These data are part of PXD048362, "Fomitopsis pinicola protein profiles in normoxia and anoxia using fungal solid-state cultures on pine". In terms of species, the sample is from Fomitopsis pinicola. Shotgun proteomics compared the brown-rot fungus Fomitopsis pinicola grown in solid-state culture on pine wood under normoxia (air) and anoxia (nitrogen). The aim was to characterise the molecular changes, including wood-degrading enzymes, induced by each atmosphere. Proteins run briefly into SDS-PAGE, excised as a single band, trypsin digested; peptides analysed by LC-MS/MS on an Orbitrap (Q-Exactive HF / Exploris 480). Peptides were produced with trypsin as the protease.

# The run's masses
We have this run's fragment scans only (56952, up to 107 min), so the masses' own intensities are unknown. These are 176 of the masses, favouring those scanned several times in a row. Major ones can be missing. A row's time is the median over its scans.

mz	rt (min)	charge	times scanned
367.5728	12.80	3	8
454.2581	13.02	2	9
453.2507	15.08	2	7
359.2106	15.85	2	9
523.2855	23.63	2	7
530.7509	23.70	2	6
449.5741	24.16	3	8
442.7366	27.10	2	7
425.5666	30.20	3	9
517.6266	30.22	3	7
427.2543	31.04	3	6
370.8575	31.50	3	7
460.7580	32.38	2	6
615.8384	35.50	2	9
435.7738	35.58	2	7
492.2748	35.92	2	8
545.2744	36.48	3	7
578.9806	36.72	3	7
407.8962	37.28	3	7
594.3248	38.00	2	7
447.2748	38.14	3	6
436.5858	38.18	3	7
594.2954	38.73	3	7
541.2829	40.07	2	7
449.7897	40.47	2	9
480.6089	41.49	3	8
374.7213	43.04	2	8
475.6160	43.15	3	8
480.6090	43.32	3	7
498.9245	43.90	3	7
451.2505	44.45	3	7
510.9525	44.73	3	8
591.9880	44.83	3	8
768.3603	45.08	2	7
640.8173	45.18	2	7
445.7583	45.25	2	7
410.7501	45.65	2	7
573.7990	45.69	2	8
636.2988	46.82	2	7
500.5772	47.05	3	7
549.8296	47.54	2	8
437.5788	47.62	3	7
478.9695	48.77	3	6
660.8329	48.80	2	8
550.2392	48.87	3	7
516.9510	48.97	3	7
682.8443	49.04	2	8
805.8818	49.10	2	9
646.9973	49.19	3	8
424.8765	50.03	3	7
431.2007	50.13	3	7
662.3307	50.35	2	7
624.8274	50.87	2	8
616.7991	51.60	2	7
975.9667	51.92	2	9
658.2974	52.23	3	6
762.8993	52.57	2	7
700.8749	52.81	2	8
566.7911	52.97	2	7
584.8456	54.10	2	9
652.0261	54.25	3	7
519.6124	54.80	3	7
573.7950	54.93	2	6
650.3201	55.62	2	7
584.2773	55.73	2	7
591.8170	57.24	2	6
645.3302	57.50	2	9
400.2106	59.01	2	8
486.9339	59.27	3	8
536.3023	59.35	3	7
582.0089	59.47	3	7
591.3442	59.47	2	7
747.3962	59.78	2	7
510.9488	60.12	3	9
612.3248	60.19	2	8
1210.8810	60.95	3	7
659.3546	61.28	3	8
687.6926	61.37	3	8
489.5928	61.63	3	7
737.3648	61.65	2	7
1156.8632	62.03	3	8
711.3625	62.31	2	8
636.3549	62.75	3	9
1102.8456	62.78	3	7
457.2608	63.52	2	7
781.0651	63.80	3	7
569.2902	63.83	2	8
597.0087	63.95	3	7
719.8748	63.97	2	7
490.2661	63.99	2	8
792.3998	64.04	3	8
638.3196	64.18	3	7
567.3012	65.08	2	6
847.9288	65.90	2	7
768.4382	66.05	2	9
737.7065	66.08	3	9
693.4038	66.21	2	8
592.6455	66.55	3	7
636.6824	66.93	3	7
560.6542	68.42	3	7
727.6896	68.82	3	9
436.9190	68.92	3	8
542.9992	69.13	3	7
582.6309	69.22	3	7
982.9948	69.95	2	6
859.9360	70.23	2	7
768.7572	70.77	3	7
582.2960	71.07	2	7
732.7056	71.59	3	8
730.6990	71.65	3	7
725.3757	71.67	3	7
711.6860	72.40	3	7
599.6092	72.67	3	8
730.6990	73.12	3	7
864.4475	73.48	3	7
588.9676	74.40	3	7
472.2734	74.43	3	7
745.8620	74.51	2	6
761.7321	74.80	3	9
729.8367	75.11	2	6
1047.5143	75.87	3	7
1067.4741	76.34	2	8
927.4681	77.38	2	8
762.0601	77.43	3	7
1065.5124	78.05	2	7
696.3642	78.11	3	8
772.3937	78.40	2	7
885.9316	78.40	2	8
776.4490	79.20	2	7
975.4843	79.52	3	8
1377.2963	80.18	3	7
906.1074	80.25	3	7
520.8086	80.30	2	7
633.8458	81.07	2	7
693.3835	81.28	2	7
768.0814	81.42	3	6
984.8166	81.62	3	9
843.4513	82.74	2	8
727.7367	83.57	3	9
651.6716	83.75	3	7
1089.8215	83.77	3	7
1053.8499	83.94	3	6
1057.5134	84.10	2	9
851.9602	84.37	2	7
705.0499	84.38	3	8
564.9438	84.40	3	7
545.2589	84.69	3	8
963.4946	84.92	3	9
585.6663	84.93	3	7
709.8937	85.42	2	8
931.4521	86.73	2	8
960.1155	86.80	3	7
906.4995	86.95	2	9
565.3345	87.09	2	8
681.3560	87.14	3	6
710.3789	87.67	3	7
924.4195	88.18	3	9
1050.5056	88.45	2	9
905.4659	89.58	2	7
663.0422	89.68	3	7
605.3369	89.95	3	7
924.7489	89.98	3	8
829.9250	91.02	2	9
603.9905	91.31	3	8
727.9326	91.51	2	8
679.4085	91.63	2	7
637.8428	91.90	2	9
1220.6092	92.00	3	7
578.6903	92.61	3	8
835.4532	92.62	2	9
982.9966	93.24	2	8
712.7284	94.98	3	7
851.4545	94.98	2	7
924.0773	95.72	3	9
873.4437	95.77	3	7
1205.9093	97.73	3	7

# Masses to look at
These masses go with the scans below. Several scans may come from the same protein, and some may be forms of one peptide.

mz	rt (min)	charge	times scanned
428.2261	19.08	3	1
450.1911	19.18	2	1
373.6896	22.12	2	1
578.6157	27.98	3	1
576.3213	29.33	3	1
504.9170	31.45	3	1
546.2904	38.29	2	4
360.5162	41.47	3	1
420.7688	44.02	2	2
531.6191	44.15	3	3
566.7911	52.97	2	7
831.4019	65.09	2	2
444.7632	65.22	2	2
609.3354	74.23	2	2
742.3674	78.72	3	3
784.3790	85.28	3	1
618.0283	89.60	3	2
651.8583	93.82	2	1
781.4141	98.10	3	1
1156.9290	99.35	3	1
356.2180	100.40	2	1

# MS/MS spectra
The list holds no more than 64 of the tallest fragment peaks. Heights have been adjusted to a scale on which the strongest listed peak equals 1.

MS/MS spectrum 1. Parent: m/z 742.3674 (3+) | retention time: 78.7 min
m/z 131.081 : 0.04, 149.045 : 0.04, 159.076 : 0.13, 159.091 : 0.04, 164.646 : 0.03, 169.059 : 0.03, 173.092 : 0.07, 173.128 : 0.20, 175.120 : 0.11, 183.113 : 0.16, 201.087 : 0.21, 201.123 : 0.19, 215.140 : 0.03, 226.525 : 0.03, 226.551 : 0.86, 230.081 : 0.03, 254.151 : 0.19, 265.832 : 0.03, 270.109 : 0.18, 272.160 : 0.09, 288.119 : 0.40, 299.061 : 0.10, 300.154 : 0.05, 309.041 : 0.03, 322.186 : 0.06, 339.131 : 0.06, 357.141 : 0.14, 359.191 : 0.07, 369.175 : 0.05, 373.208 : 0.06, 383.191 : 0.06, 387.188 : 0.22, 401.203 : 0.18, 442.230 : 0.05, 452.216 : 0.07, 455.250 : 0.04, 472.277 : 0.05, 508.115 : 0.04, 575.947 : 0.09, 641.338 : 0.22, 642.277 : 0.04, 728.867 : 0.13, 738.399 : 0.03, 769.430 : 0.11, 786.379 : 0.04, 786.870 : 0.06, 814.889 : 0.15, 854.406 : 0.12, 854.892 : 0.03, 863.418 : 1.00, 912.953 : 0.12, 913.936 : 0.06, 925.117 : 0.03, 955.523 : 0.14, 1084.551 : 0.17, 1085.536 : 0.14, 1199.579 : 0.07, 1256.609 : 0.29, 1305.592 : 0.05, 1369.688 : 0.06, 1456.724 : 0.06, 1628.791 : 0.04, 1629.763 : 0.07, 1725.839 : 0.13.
Peptide: ISAEVPGDSLGDEWKGYVFR, 0.75 or something unlisted, 0.25
What each peak is:
131.081,int SA-CO
159.076,int SA
159.091,immonium W
173.092,int AE-CO
173.128,a(2)
175.120,y(1)
183.113,b(2)-H2O
201.087,int AE
201.123,b(2)
254.151,b(3)-H2O
270.109,int PGD
272.160,b(3)
288.119,int SAE
300.154,int AEV
322.186,y(2)
357.141,int PGDS
369.175,int VPGD
373.208,a(4)
383.191,b(4)-H2O
387.188,int SAEV
401.203,b(4)
641.338,y(5)
728.867,y(12)^2
769.430,y(6)
786.379,y(13)^2
814.889,y(14)^2
854.406,y(15)-H2O^2
854.892,y(15)-NH3^2
863.418,y(15)^2
912.953,y(16)^2
955.523,y(7)
1084.551,y(8)
1199.579,y(9)
1256.609,y(10)
1369.688,y(11)
1456.724,y(12)
1628.791,y(14)
1725.839,y(15)

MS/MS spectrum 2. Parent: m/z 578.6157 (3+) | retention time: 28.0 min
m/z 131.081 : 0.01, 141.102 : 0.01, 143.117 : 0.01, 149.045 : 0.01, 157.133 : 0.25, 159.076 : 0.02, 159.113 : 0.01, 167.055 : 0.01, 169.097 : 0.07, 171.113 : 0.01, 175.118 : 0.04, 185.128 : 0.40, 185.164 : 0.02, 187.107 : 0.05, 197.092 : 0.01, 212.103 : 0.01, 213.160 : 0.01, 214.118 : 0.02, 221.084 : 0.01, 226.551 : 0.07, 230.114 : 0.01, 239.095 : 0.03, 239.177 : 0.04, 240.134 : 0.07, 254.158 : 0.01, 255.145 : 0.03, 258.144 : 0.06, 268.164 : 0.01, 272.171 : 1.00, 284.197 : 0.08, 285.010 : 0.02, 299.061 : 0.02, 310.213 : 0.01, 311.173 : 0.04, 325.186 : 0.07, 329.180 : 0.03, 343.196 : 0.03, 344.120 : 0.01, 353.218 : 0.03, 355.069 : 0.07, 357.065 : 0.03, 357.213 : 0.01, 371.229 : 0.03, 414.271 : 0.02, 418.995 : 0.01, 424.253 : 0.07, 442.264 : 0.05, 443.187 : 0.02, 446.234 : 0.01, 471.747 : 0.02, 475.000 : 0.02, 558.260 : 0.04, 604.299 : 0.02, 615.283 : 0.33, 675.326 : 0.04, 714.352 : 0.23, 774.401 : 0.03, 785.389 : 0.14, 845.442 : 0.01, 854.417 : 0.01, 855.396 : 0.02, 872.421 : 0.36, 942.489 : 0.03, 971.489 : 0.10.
Peptide: unassigned

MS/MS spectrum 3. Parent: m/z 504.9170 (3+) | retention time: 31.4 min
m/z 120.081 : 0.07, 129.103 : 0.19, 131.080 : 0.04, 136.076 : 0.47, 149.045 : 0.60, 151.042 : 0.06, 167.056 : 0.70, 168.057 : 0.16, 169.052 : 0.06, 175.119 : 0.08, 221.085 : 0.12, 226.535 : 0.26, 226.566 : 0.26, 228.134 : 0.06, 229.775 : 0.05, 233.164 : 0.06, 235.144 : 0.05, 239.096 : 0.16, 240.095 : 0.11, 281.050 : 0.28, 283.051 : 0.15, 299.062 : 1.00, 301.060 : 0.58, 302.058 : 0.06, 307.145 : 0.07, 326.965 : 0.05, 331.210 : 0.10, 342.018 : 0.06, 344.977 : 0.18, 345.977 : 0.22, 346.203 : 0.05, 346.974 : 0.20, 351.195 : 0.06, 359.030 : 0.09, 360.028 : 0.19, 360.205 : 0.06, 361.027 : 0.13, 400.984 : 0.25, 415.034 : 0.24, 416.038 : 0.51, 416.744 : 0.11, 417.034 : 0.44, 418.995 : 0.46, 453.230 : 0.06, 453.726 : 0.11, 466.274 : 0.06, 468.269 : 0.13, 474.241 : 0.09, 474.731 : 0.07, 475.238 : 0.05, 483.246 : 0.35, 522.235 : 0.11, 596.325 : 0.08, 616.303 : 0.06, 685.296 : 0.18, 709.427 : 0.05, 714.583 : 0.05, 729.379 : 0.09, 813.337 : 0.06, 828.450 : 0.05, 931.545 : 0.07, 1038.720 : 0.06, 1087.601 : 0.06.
Peptide: TGDVKDLVYTNC[Carbamidomethyl]K, 0.90
What each peak is:
129.103,y(1)-H2O
131.080,a(2)
136.076,immonium Y
307.145,y(2)
522.235,y(4)
616.303,b(6)
685.296,y(5)
729.379,b(7)
828.450,b(8)

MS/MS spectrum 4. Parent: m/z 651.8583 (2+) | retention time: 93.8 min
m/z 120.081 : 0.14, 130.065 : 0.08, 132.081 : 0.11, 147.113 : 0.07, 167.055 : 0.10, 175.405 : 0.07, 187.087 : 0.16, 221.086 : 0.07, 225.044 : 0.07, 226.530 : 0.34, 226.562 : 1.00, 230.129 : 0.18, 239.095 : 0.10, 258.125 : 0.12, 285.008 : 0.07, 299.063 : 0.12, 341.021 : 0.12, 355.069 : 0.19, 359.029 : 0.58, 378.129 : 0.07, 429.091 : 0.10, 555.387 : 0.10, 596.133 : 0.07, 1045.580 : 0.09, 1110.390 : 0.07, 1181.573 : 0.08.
Peptide: AWDFDIPVVIK, 0.90
What each peak is:
120.081,immonium F
147.113,y(1)
230.129,a(2)
258.125,b(2)
555.387,y(5)
1045.580,y(9)

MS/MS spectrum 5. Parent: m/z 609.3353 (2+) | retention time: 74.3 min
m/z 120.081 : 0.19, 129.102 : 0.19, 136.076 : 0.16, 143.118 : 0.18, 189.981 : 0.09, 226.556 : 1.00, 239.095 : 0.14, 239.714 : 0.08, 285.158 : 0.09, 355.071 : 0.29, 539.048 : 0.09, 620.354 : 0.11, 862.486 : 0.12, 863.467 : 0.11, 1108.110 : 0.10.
Peptide: GLNAEIFNLAR, 0.90
What each peak is:
120.081,immonium F
143.118,a(2)
285.158,b(3)
620.354,y(5)
862.486,y(7)

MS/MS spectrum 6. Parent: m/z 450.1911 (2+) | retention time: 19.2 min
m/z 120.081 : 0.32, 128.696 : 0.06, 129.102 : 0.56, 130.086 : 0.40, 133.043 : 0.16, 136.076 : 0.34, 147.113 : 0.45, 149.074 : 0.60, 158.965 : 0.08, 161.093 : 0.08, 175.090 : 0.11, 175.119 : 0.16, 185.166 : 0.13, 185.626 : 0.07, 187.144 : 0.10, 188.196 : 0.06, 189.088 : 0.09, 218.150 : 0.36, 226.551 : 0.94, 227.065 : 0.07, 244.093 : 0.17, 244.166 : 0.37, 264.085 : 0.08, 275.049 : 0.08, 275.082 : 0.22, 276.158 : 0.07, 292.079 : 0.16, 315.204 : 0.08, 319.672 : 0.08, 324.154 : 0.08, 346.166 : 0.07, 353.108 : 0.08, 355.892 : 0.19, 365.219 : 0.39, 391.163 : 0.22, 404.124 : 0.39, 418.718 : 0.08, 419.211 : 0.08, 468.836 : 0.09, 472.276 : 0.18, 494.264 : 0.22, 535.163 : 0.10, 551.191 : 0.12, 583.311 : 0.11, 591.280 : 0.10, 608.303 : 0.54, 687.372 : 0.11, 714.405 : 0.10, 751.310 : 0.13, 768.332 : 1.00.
Peptide: MC[Carbamidomethyl]NEFAK, 0.99
What each peak is:
120.081,immonium F
129.102,y(1)-H2O
130.086,y(1)-NH3
133.043,immonium C(cam)
147.113,y(1)
218.150,y(2)
264.085,a(2)
292.079,b(2)
365.219,y(3)
391.163,int NEF
404.124,int C[Carbamidomethyl]NE
494.264,y(4)
535.163,b(4)
551.191,int C[Carbamidomethyl]NEF
591.280,y(5)-NH3
608.303,y(5)
751.310,y(6)-NH3
768.332,y(6)

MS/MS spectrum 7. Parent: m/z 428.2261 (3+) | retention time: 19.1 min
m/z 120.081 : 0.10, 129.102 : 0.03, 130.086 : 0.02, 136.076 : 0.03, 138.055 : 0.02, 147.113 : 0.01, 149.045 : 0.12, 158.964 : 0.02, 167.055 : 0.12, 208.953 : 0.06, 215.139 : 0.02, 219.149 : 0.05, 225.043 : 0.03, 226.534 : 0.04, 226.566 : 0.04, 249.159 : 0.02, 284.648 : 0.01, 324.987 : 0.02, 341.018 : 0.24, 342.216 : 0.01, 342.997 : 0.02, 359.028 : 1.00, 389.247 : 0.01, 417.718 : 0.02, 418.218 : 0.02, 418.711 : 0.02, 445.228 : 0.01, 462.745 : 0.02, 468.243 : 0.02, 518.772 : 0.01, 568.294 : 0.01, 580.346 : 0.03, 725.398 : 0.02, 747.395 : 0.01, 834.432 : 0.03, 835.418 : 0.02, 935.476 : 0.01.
Peptide: FVTTSDDKTIR, 0.90
What each peak is:
120.081,immonium F
219.149,a(2)
389.247,y(3)
417.718,y(7)^2
468.243,y(8)^2
518.772,y(9)^2
568.294,y(10)^2
747.395,y(6)
834.432,y(7)
935.476,y(8)

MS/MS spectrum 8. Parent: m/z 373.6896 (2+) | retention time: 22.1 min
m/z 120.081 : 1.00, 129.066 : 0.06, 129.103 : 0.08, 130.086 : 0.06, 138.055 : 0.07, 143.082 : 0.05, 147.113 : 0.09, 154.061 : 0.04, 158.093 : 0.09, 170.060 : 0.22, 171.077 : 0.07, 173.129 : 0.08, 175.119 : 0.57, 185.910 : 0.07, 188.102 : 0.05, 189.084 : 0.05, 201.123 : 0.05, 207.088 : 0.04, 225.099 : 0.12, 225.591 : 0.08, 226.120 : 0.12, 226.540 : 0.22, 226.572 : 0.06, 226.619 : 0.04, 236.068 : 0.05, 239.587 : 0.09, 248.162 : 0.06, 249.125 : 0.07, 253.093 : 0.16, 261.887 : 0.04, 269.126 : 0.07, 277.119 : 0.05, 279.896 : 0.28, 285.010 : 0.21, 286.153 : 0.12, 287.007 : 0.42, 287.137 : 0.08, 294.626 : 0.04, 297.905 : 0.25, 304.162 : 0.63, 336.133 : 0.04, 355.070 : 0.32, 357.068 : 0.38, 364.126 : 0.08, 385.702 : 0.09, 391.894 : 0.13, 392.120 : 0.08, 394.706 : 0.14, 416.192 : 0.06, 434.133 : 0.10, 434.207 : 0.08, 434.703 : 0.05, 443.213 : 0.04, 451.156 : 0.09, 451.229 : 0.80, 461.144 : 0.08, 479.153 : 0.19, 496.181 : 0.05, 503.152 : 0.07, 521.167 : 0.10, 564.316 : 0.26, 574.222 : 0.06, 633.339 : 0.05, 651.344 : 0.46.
Peptide: unknown

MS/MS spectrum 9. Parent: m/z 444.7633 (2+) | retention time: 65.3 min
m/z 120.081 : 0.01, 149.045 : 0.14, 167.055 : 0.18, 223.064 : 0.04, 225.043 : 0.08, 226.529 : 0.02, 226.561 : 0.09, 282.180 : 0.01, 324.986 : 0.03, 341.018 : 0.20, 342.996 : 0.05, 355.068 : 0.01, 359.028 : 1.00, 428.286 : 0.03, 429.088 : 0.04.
Peptide: EFALPALK, 0.60 or something unlisted, 0.40
What each peak is:
120.081,immonium F
428.286,y(4)

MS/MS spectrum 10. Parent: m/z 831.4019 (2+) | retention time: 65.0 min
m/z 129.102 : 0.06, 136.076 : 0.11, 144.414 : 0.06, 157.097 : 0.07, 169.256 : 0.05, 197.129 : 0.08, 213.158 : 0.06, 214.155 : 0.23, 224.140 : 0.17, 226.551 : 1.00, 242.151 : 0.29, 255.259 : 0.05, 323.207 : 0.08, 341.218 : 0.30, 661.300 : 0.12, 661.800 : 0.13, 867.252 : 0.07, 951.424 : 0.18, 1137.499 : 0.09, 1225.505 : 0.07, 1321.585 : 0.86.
Peptide: QLVPSWC[Carbamidomethyl]ESELASR, 0.90
What each peak is:
197.129,int VP
213.158,int LV
214.155,a(2)
224.140,b(2)-H2O
242.151,b(2)
323.207,b(3)-H2O
341.218,b(3)
661.300,y(11)^2
661.800,y(11)^2 isotope
951.424,y(8)
1137.499,y(9)
1321.585,y(11)

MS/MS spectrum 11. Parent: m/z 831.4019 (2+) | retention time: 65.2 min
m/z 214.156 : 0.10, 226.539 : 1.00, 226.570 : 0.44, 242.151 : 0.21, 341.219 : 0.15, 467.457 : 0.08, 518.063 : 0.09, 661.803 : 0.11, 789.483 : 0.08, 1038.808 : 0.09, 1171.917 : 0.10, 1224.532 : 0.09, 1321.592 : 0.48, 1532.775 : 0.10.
The same precursor as scan 10 and at about the same time. Shared peaks include that scan's b(2), b(3) and y(11).
Peptide: QLVPSWC[Carbamidomethyl]ESELASR, 0.60 or something unlisted, 0.40
What each peak is:
214.156,a(2)
242.151,b(2)
341.219,b(3)
1224.532,y(10)
1321.592,y(11)

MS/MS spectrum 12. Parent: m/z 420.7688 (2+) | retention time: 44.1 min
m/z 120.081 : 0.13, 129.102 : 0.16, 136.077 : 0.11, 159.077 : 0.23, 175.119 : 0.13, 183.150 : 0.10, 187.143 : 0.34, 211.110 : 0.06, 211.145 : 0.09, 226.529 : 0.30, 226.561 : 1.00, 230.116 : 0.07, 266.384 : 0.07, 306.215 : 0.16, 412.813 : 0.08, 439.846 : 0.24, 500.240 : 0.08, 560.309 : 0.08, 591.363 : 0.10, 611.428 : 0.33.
Peptide: TGAPILLR, 0.40 or TGAPLLLR, 0.40 or something unlisted, 0.20
Mass alone cannot separate the I and L versions.
What each peak is for the leading candidate:
159.077,b(2)
175.119,y(1)
230.116,b(3)
306.215,y(5)^2
611.428,y(5)

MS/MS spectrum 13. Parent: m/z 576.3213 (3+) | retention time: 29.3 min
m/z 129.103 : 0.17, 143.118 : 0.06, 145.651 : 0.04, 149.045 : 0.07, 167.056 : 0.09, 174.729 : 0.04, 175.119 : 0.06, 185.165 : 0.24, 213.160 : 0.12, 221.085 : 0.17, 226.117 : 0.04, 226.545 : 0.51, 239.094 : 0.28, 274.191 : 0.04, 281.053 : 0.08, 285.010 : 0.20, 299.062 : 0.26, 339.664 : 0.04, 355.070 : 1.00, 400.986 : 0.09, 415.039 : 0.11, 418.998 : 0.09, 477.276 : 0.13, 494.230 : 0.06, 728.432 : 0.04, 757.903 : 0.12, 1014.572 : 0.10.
Peptide: none found

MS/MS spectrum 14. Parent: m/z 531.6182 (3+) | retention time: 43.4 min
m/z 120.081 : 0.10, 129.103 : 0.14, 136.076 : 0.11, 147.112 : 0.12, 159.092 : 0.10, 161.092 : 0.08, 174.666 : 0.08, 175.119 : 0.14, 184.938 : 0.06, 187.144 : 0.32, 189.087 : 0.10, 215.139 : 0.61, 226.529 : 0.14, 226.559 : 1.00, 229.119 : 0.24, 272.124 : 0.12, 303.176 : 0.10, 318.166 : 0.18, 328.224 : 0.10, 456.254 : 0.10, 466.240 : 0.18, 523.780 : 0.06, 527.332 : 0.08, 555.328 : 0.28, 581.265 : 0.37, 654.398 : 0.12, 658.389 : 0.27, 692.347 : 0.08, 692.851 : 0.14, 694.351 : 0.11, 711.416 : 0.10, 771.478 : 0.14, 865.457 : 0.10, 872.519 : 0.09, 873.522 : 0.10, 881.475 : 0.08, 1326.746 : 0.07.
Peptide: not identified

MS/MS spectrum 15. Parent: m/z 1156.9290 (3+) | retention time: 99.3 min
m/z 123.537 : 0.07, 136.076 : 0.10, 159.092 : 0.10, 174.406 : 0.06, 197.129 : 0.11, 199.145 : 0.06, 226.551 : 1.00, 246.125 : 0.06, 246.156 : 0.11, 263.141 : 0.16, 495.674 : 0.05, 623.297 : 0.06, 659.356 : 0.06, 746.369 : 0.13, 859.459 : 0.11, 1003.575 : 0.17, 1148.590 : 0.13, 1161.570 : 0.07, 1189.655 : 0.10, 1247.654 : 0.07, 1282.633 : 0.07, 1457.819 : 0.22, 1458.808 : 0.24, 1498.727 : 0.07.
Peptide: YSVAVDDVWLPVYGTSASTPVIAAFLSAINDAR, 0.60 or something unlisted, 0.40
What each peak is:
136.076,immonium Y
159.092,immonium W
246.156,y(2)
659.356,y(6)
746.369,y(7)
859.459,y(8)
1148.590,y(11)
1457.819,y(14)

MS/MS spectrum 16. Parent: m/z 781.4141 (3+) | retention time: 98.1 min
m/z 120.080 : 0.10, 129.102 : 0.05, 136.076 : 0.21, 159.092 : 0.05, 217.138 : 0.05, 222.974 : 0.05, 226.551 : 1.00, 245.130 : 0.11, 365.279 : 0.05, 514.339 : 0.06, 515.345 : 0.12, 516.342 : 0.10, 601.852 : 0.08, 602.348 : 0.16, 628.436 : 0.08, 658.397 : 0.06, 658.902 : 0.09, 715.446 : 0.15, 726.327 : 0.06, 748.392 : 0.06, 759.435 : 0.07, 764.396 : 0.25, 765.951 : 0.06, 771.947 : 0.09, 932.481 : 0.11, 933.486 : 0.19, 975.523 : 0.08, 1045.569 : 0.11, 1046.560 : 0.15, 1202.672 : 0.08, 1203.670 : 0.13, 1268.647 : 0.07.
Peptide: KDEVYLNLVLEYVPETVYR, 0.60 or something unlisted, 0.40
What each peak is:
136.076,immonium Y
748.392,b(6)
764.396,y(6)
975.523,b(8)
1268.647,y(10)

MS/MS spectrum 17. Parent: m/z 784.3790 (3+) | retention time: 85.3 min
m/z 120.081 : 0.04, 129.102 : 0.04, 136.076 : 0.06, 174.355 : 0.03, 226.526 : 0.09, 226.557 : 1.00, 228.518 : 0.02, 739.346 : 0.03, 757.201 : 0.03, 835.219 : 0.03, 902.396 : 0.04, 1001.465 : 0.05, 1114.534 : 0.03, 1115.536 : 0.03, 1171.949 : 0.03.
Peptide: YFAAQSLDNQVLVYSTDNFR, 0.60 or something unlisted, 0.40
What each peak is:
120.081,immonium F
136.076,immonium Y
739.346,y(6)
902.396,y(7)
1001.465,y(8)
1114.534,y(9)
1115.536,y(9) isotope

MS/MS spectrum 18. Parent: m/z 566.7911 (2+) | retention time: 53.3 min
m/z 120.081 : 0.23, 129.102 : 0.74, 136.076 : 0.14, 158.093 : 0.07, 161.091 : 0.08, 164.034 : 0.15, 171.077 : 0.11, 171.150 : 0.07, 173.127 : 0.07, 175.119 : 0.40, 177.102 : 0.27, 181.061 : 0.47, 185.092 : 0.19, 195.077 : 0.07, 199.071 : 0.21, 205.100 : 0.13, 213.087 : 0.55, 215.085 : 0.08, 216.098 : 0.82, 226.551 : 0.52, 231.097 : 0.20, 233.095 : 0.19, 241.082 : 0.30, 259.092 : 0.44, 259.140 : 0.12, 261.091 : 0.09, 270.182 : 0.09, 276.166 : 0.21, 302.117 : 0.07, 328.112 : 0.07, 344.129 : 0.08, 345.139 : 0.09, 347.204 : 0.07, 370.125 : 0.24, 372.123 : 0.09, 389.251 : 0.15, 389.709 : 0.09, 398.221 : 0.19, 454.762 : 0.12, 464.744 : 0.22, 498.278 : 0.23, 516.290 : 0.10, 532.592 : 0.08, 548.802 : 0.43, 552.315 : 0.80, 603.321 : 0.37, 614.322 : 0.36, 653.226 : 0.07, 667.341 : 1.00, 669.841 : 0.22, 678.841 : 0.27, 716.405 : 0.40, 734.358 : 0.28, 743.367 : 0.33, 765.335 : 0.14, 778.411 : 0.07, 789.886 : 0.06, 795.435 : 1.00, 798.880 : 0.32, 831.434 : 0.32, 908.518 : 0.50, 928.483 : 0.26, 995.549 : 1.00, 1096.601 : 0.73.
Peptide: GFPDLSANGVR, 0.99
What each peak is:
120.081,immonium F
158.093,y(1)-NH3
175.119,y(1)
177.102,a(2)
205.100,b(2)
464.744,y(9)^2
516.290,y(5)
603.321,y(6)
716.405,y(7)
831.434,y(8)
928.483,y(9)
Likely interfering peptide: SQEEMTSLKDYITR, charge 3, m/z 567.61; its peaks: b(2) 216.098, y(2) 276.166, b(3) 345.139, y(3) 389.251, y(4) 552.315, y(5) 667.341, y(6) 795.435, y(7) 908.518, y(8) 995.549, y(9) 1096.601

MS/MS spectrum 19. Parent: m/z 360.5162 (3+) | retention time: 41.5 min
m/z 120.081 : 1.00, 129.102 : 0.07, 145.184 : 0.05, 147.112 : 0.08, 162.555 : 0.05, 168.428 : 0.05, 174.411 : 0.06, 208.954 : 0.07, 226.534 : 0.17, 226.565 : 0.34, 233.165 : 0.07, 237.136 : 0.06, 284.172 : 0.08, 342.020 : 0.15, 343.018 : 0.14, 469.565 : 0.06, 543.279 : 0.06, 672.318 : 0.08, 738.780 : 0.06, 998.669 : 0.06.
Peptide: FFLEC[Carbamidomethyl]VHK, 0.98
What each peak is:
120.081,immonium F
129.102,y(1)-H2O
147.112,y(1)
237.136,int VH
284.172,y(2)
543.279,y(4)
672.318,y(5)

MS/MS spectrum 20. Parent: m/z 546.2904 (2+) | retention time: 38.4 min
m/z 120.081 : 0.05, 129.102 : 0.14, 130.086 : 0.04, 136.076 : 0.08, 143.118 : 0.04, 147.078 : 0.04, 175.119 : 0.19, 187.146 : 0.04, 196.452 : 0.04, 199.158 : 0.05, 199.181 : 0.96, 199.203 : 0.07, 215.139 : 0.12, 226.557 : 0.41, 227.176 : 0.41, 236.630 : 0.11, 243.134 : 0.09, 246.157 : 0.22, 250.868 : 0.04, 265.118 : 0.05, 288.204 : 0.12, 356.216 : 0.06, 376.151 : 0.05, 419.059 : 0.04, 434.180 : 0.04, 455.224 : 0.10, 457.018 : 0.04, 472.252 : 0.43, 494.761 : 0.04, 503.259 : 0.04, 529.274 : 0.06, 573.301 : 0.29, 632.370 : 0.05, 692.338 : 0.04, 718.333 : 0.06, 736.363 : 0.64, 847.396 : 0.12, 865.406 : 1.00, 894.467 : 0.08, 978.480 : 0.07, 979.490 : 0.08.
Peptide: LLEYTPEAR, 0.99
What each peak is:
136.076,immonium Y
175.119,y(1)
199.181,a(2)
215.139,int LE-CO
227.176,b(2)
236.630,y(4)^2
243.134,int LE
246.157,y(2)
265.118,int YT
356.216,b(3)
455.224,y(4)-NH3
472.252,y(4)
573.301,y(5)
736.363,y(6)
847.396,y(7)-H2O
865.406,y(7)

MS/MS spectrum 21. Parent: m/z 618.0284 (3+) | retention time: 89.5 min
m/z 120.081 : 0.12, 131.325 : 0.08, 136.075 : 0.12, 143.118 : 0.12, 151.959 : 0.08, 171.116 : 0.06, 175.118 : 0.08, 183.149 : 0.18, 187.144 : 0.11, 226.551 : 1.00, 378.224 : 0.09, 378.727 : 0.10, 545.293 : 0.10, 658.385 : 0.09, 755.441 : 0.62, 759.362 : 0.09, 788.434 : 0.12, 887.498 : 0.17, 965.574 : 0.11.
Peptide: GINLDKFVPIPLEQLR, 0.90
What each peak is:
120.081,immonium F
143.118,a(2)
171.116,b(2)
175.118,y(1)
378.224,y(6)^2
658.385,y(5)
755.441,y(6)
788.434,b(7)
887.498,b(8)
965.574,y(8)

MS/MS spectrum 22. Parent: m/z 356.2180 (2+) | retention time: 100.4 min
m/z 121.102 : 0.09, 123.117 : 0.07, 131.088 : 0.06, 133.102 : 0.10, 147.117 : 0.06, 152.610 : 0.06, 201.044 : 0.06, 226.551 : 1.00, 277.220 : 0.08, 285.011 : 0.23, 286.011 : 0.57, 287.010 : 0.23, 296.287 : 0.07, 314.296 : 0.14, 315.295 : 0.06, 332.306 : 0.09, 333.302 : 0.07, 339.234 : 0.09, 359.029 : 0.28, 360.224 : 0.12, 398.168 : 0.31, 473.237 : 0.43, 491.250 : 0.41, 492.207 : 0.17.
Peptide: unknown

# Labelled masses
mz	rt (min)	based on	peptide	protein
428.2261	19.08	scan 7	FVTTSDDKTIR	Pre-mRNA-processing factor 17 (S8EGZ0)
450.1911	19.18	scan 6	MC[Carbamidomethyl]NEFAK	tripeptidyl-peptidase II (S8EJ40)
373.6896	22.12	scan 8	unknown	-
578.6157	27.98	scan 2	unknown	-
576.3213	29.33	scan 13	unknown	-
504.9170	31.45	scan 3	TGDVKDLVYTNC[Carbamidomethyl]K	Protein kinase domain-containing protein (S8E7C0)
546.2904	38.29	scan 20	LLEYTPEAR	Protein kinase domain-containing protein (S8E7C0)
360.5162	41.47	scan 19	FFLEC[Carbamidomethyl]VHK	Uroporphyrinogen decarboxylase (S8EDV0)
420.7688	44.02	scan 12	TGAPILLR (I or L uncertain)	E3 ubiquitin-protein ligase PEP5 (A0A165QT92)
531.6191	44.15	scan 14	unknown	-
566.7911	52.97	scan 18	GFPDLSANGVR	tripeptidyl-peptidase II (S8EJ40)
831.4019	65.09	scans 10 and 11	QLVPSWC[Carbamidomethyl]ESELASR	Protein kinase domain-containing protein (S8E7C0)
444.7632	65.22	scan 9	EFALPALK (uncertain)	Uroporphyrinogen decarboxylase (S8EDV0), if the peptide is right
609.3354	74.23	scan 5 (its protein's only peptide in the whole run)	GLNAEIFNLAR	Uncharacterized protein (S8FR38) (rests on one peptide)
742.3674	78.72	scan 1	ISAEVPGDSLGDEWKGYVFR (uncertain)	-
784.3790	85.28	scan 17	YFAAQSLDNQVLVYSTDNFR (uncertain)	Pre-mRNA-processing factor 17 (S8EGZ0), if the peptide is right
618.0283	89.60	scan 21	GINLDKFVPIPLEQLR	Protein kinase domain-containing protein (S8E7C0)
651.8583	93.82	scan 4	AWDFDIPVVIK	Pre-mRNA-processing factor 17 (S8EGZ0)
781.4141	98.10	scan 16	KDEVYLNLVLEYVPETVYR (uncertain)	Protein kinase domain-containing protein (S8E7C0), if the peptide is right
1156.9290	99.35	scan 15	YSVAVDDVWLPVYGTSASTPVIAAFLSAINDAR (uncertain)	tripeptidyl-peptidase II (S8EJ40), if the peptide is right
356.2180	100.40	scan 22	unknown	-

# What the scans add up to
- Scans 3, 10, 20 and 21: 4 peptides of Protein kinase domain-containing protein (FOMPIDRAFT_1125104, S8E7C0, Fomitopsis schrenkii). These scans cover residues 31-43, 306-314 and 362-391 of its 395 residues. Scans 11 and 16 may belong here too.
- Scans 4 and 7: 2 peptides of Pre-mRNA-processing factor 17 (FOMPIDRAFT_1034979, S8EGZ0, Fomitopsis schrenkii). These scans cover residues 442-463 of its 599 residues. Scan 17 may belong here too.
- Scans 6 and 18: 2 peptides of tripeptidyl-peptidase II (FOMPIDRAFT_1158787, S8EJ40, Fomitopsis schrenkii). These scans cover residues 405-411 and 528-538 of its 639 residues. Scan 15 may belong here too.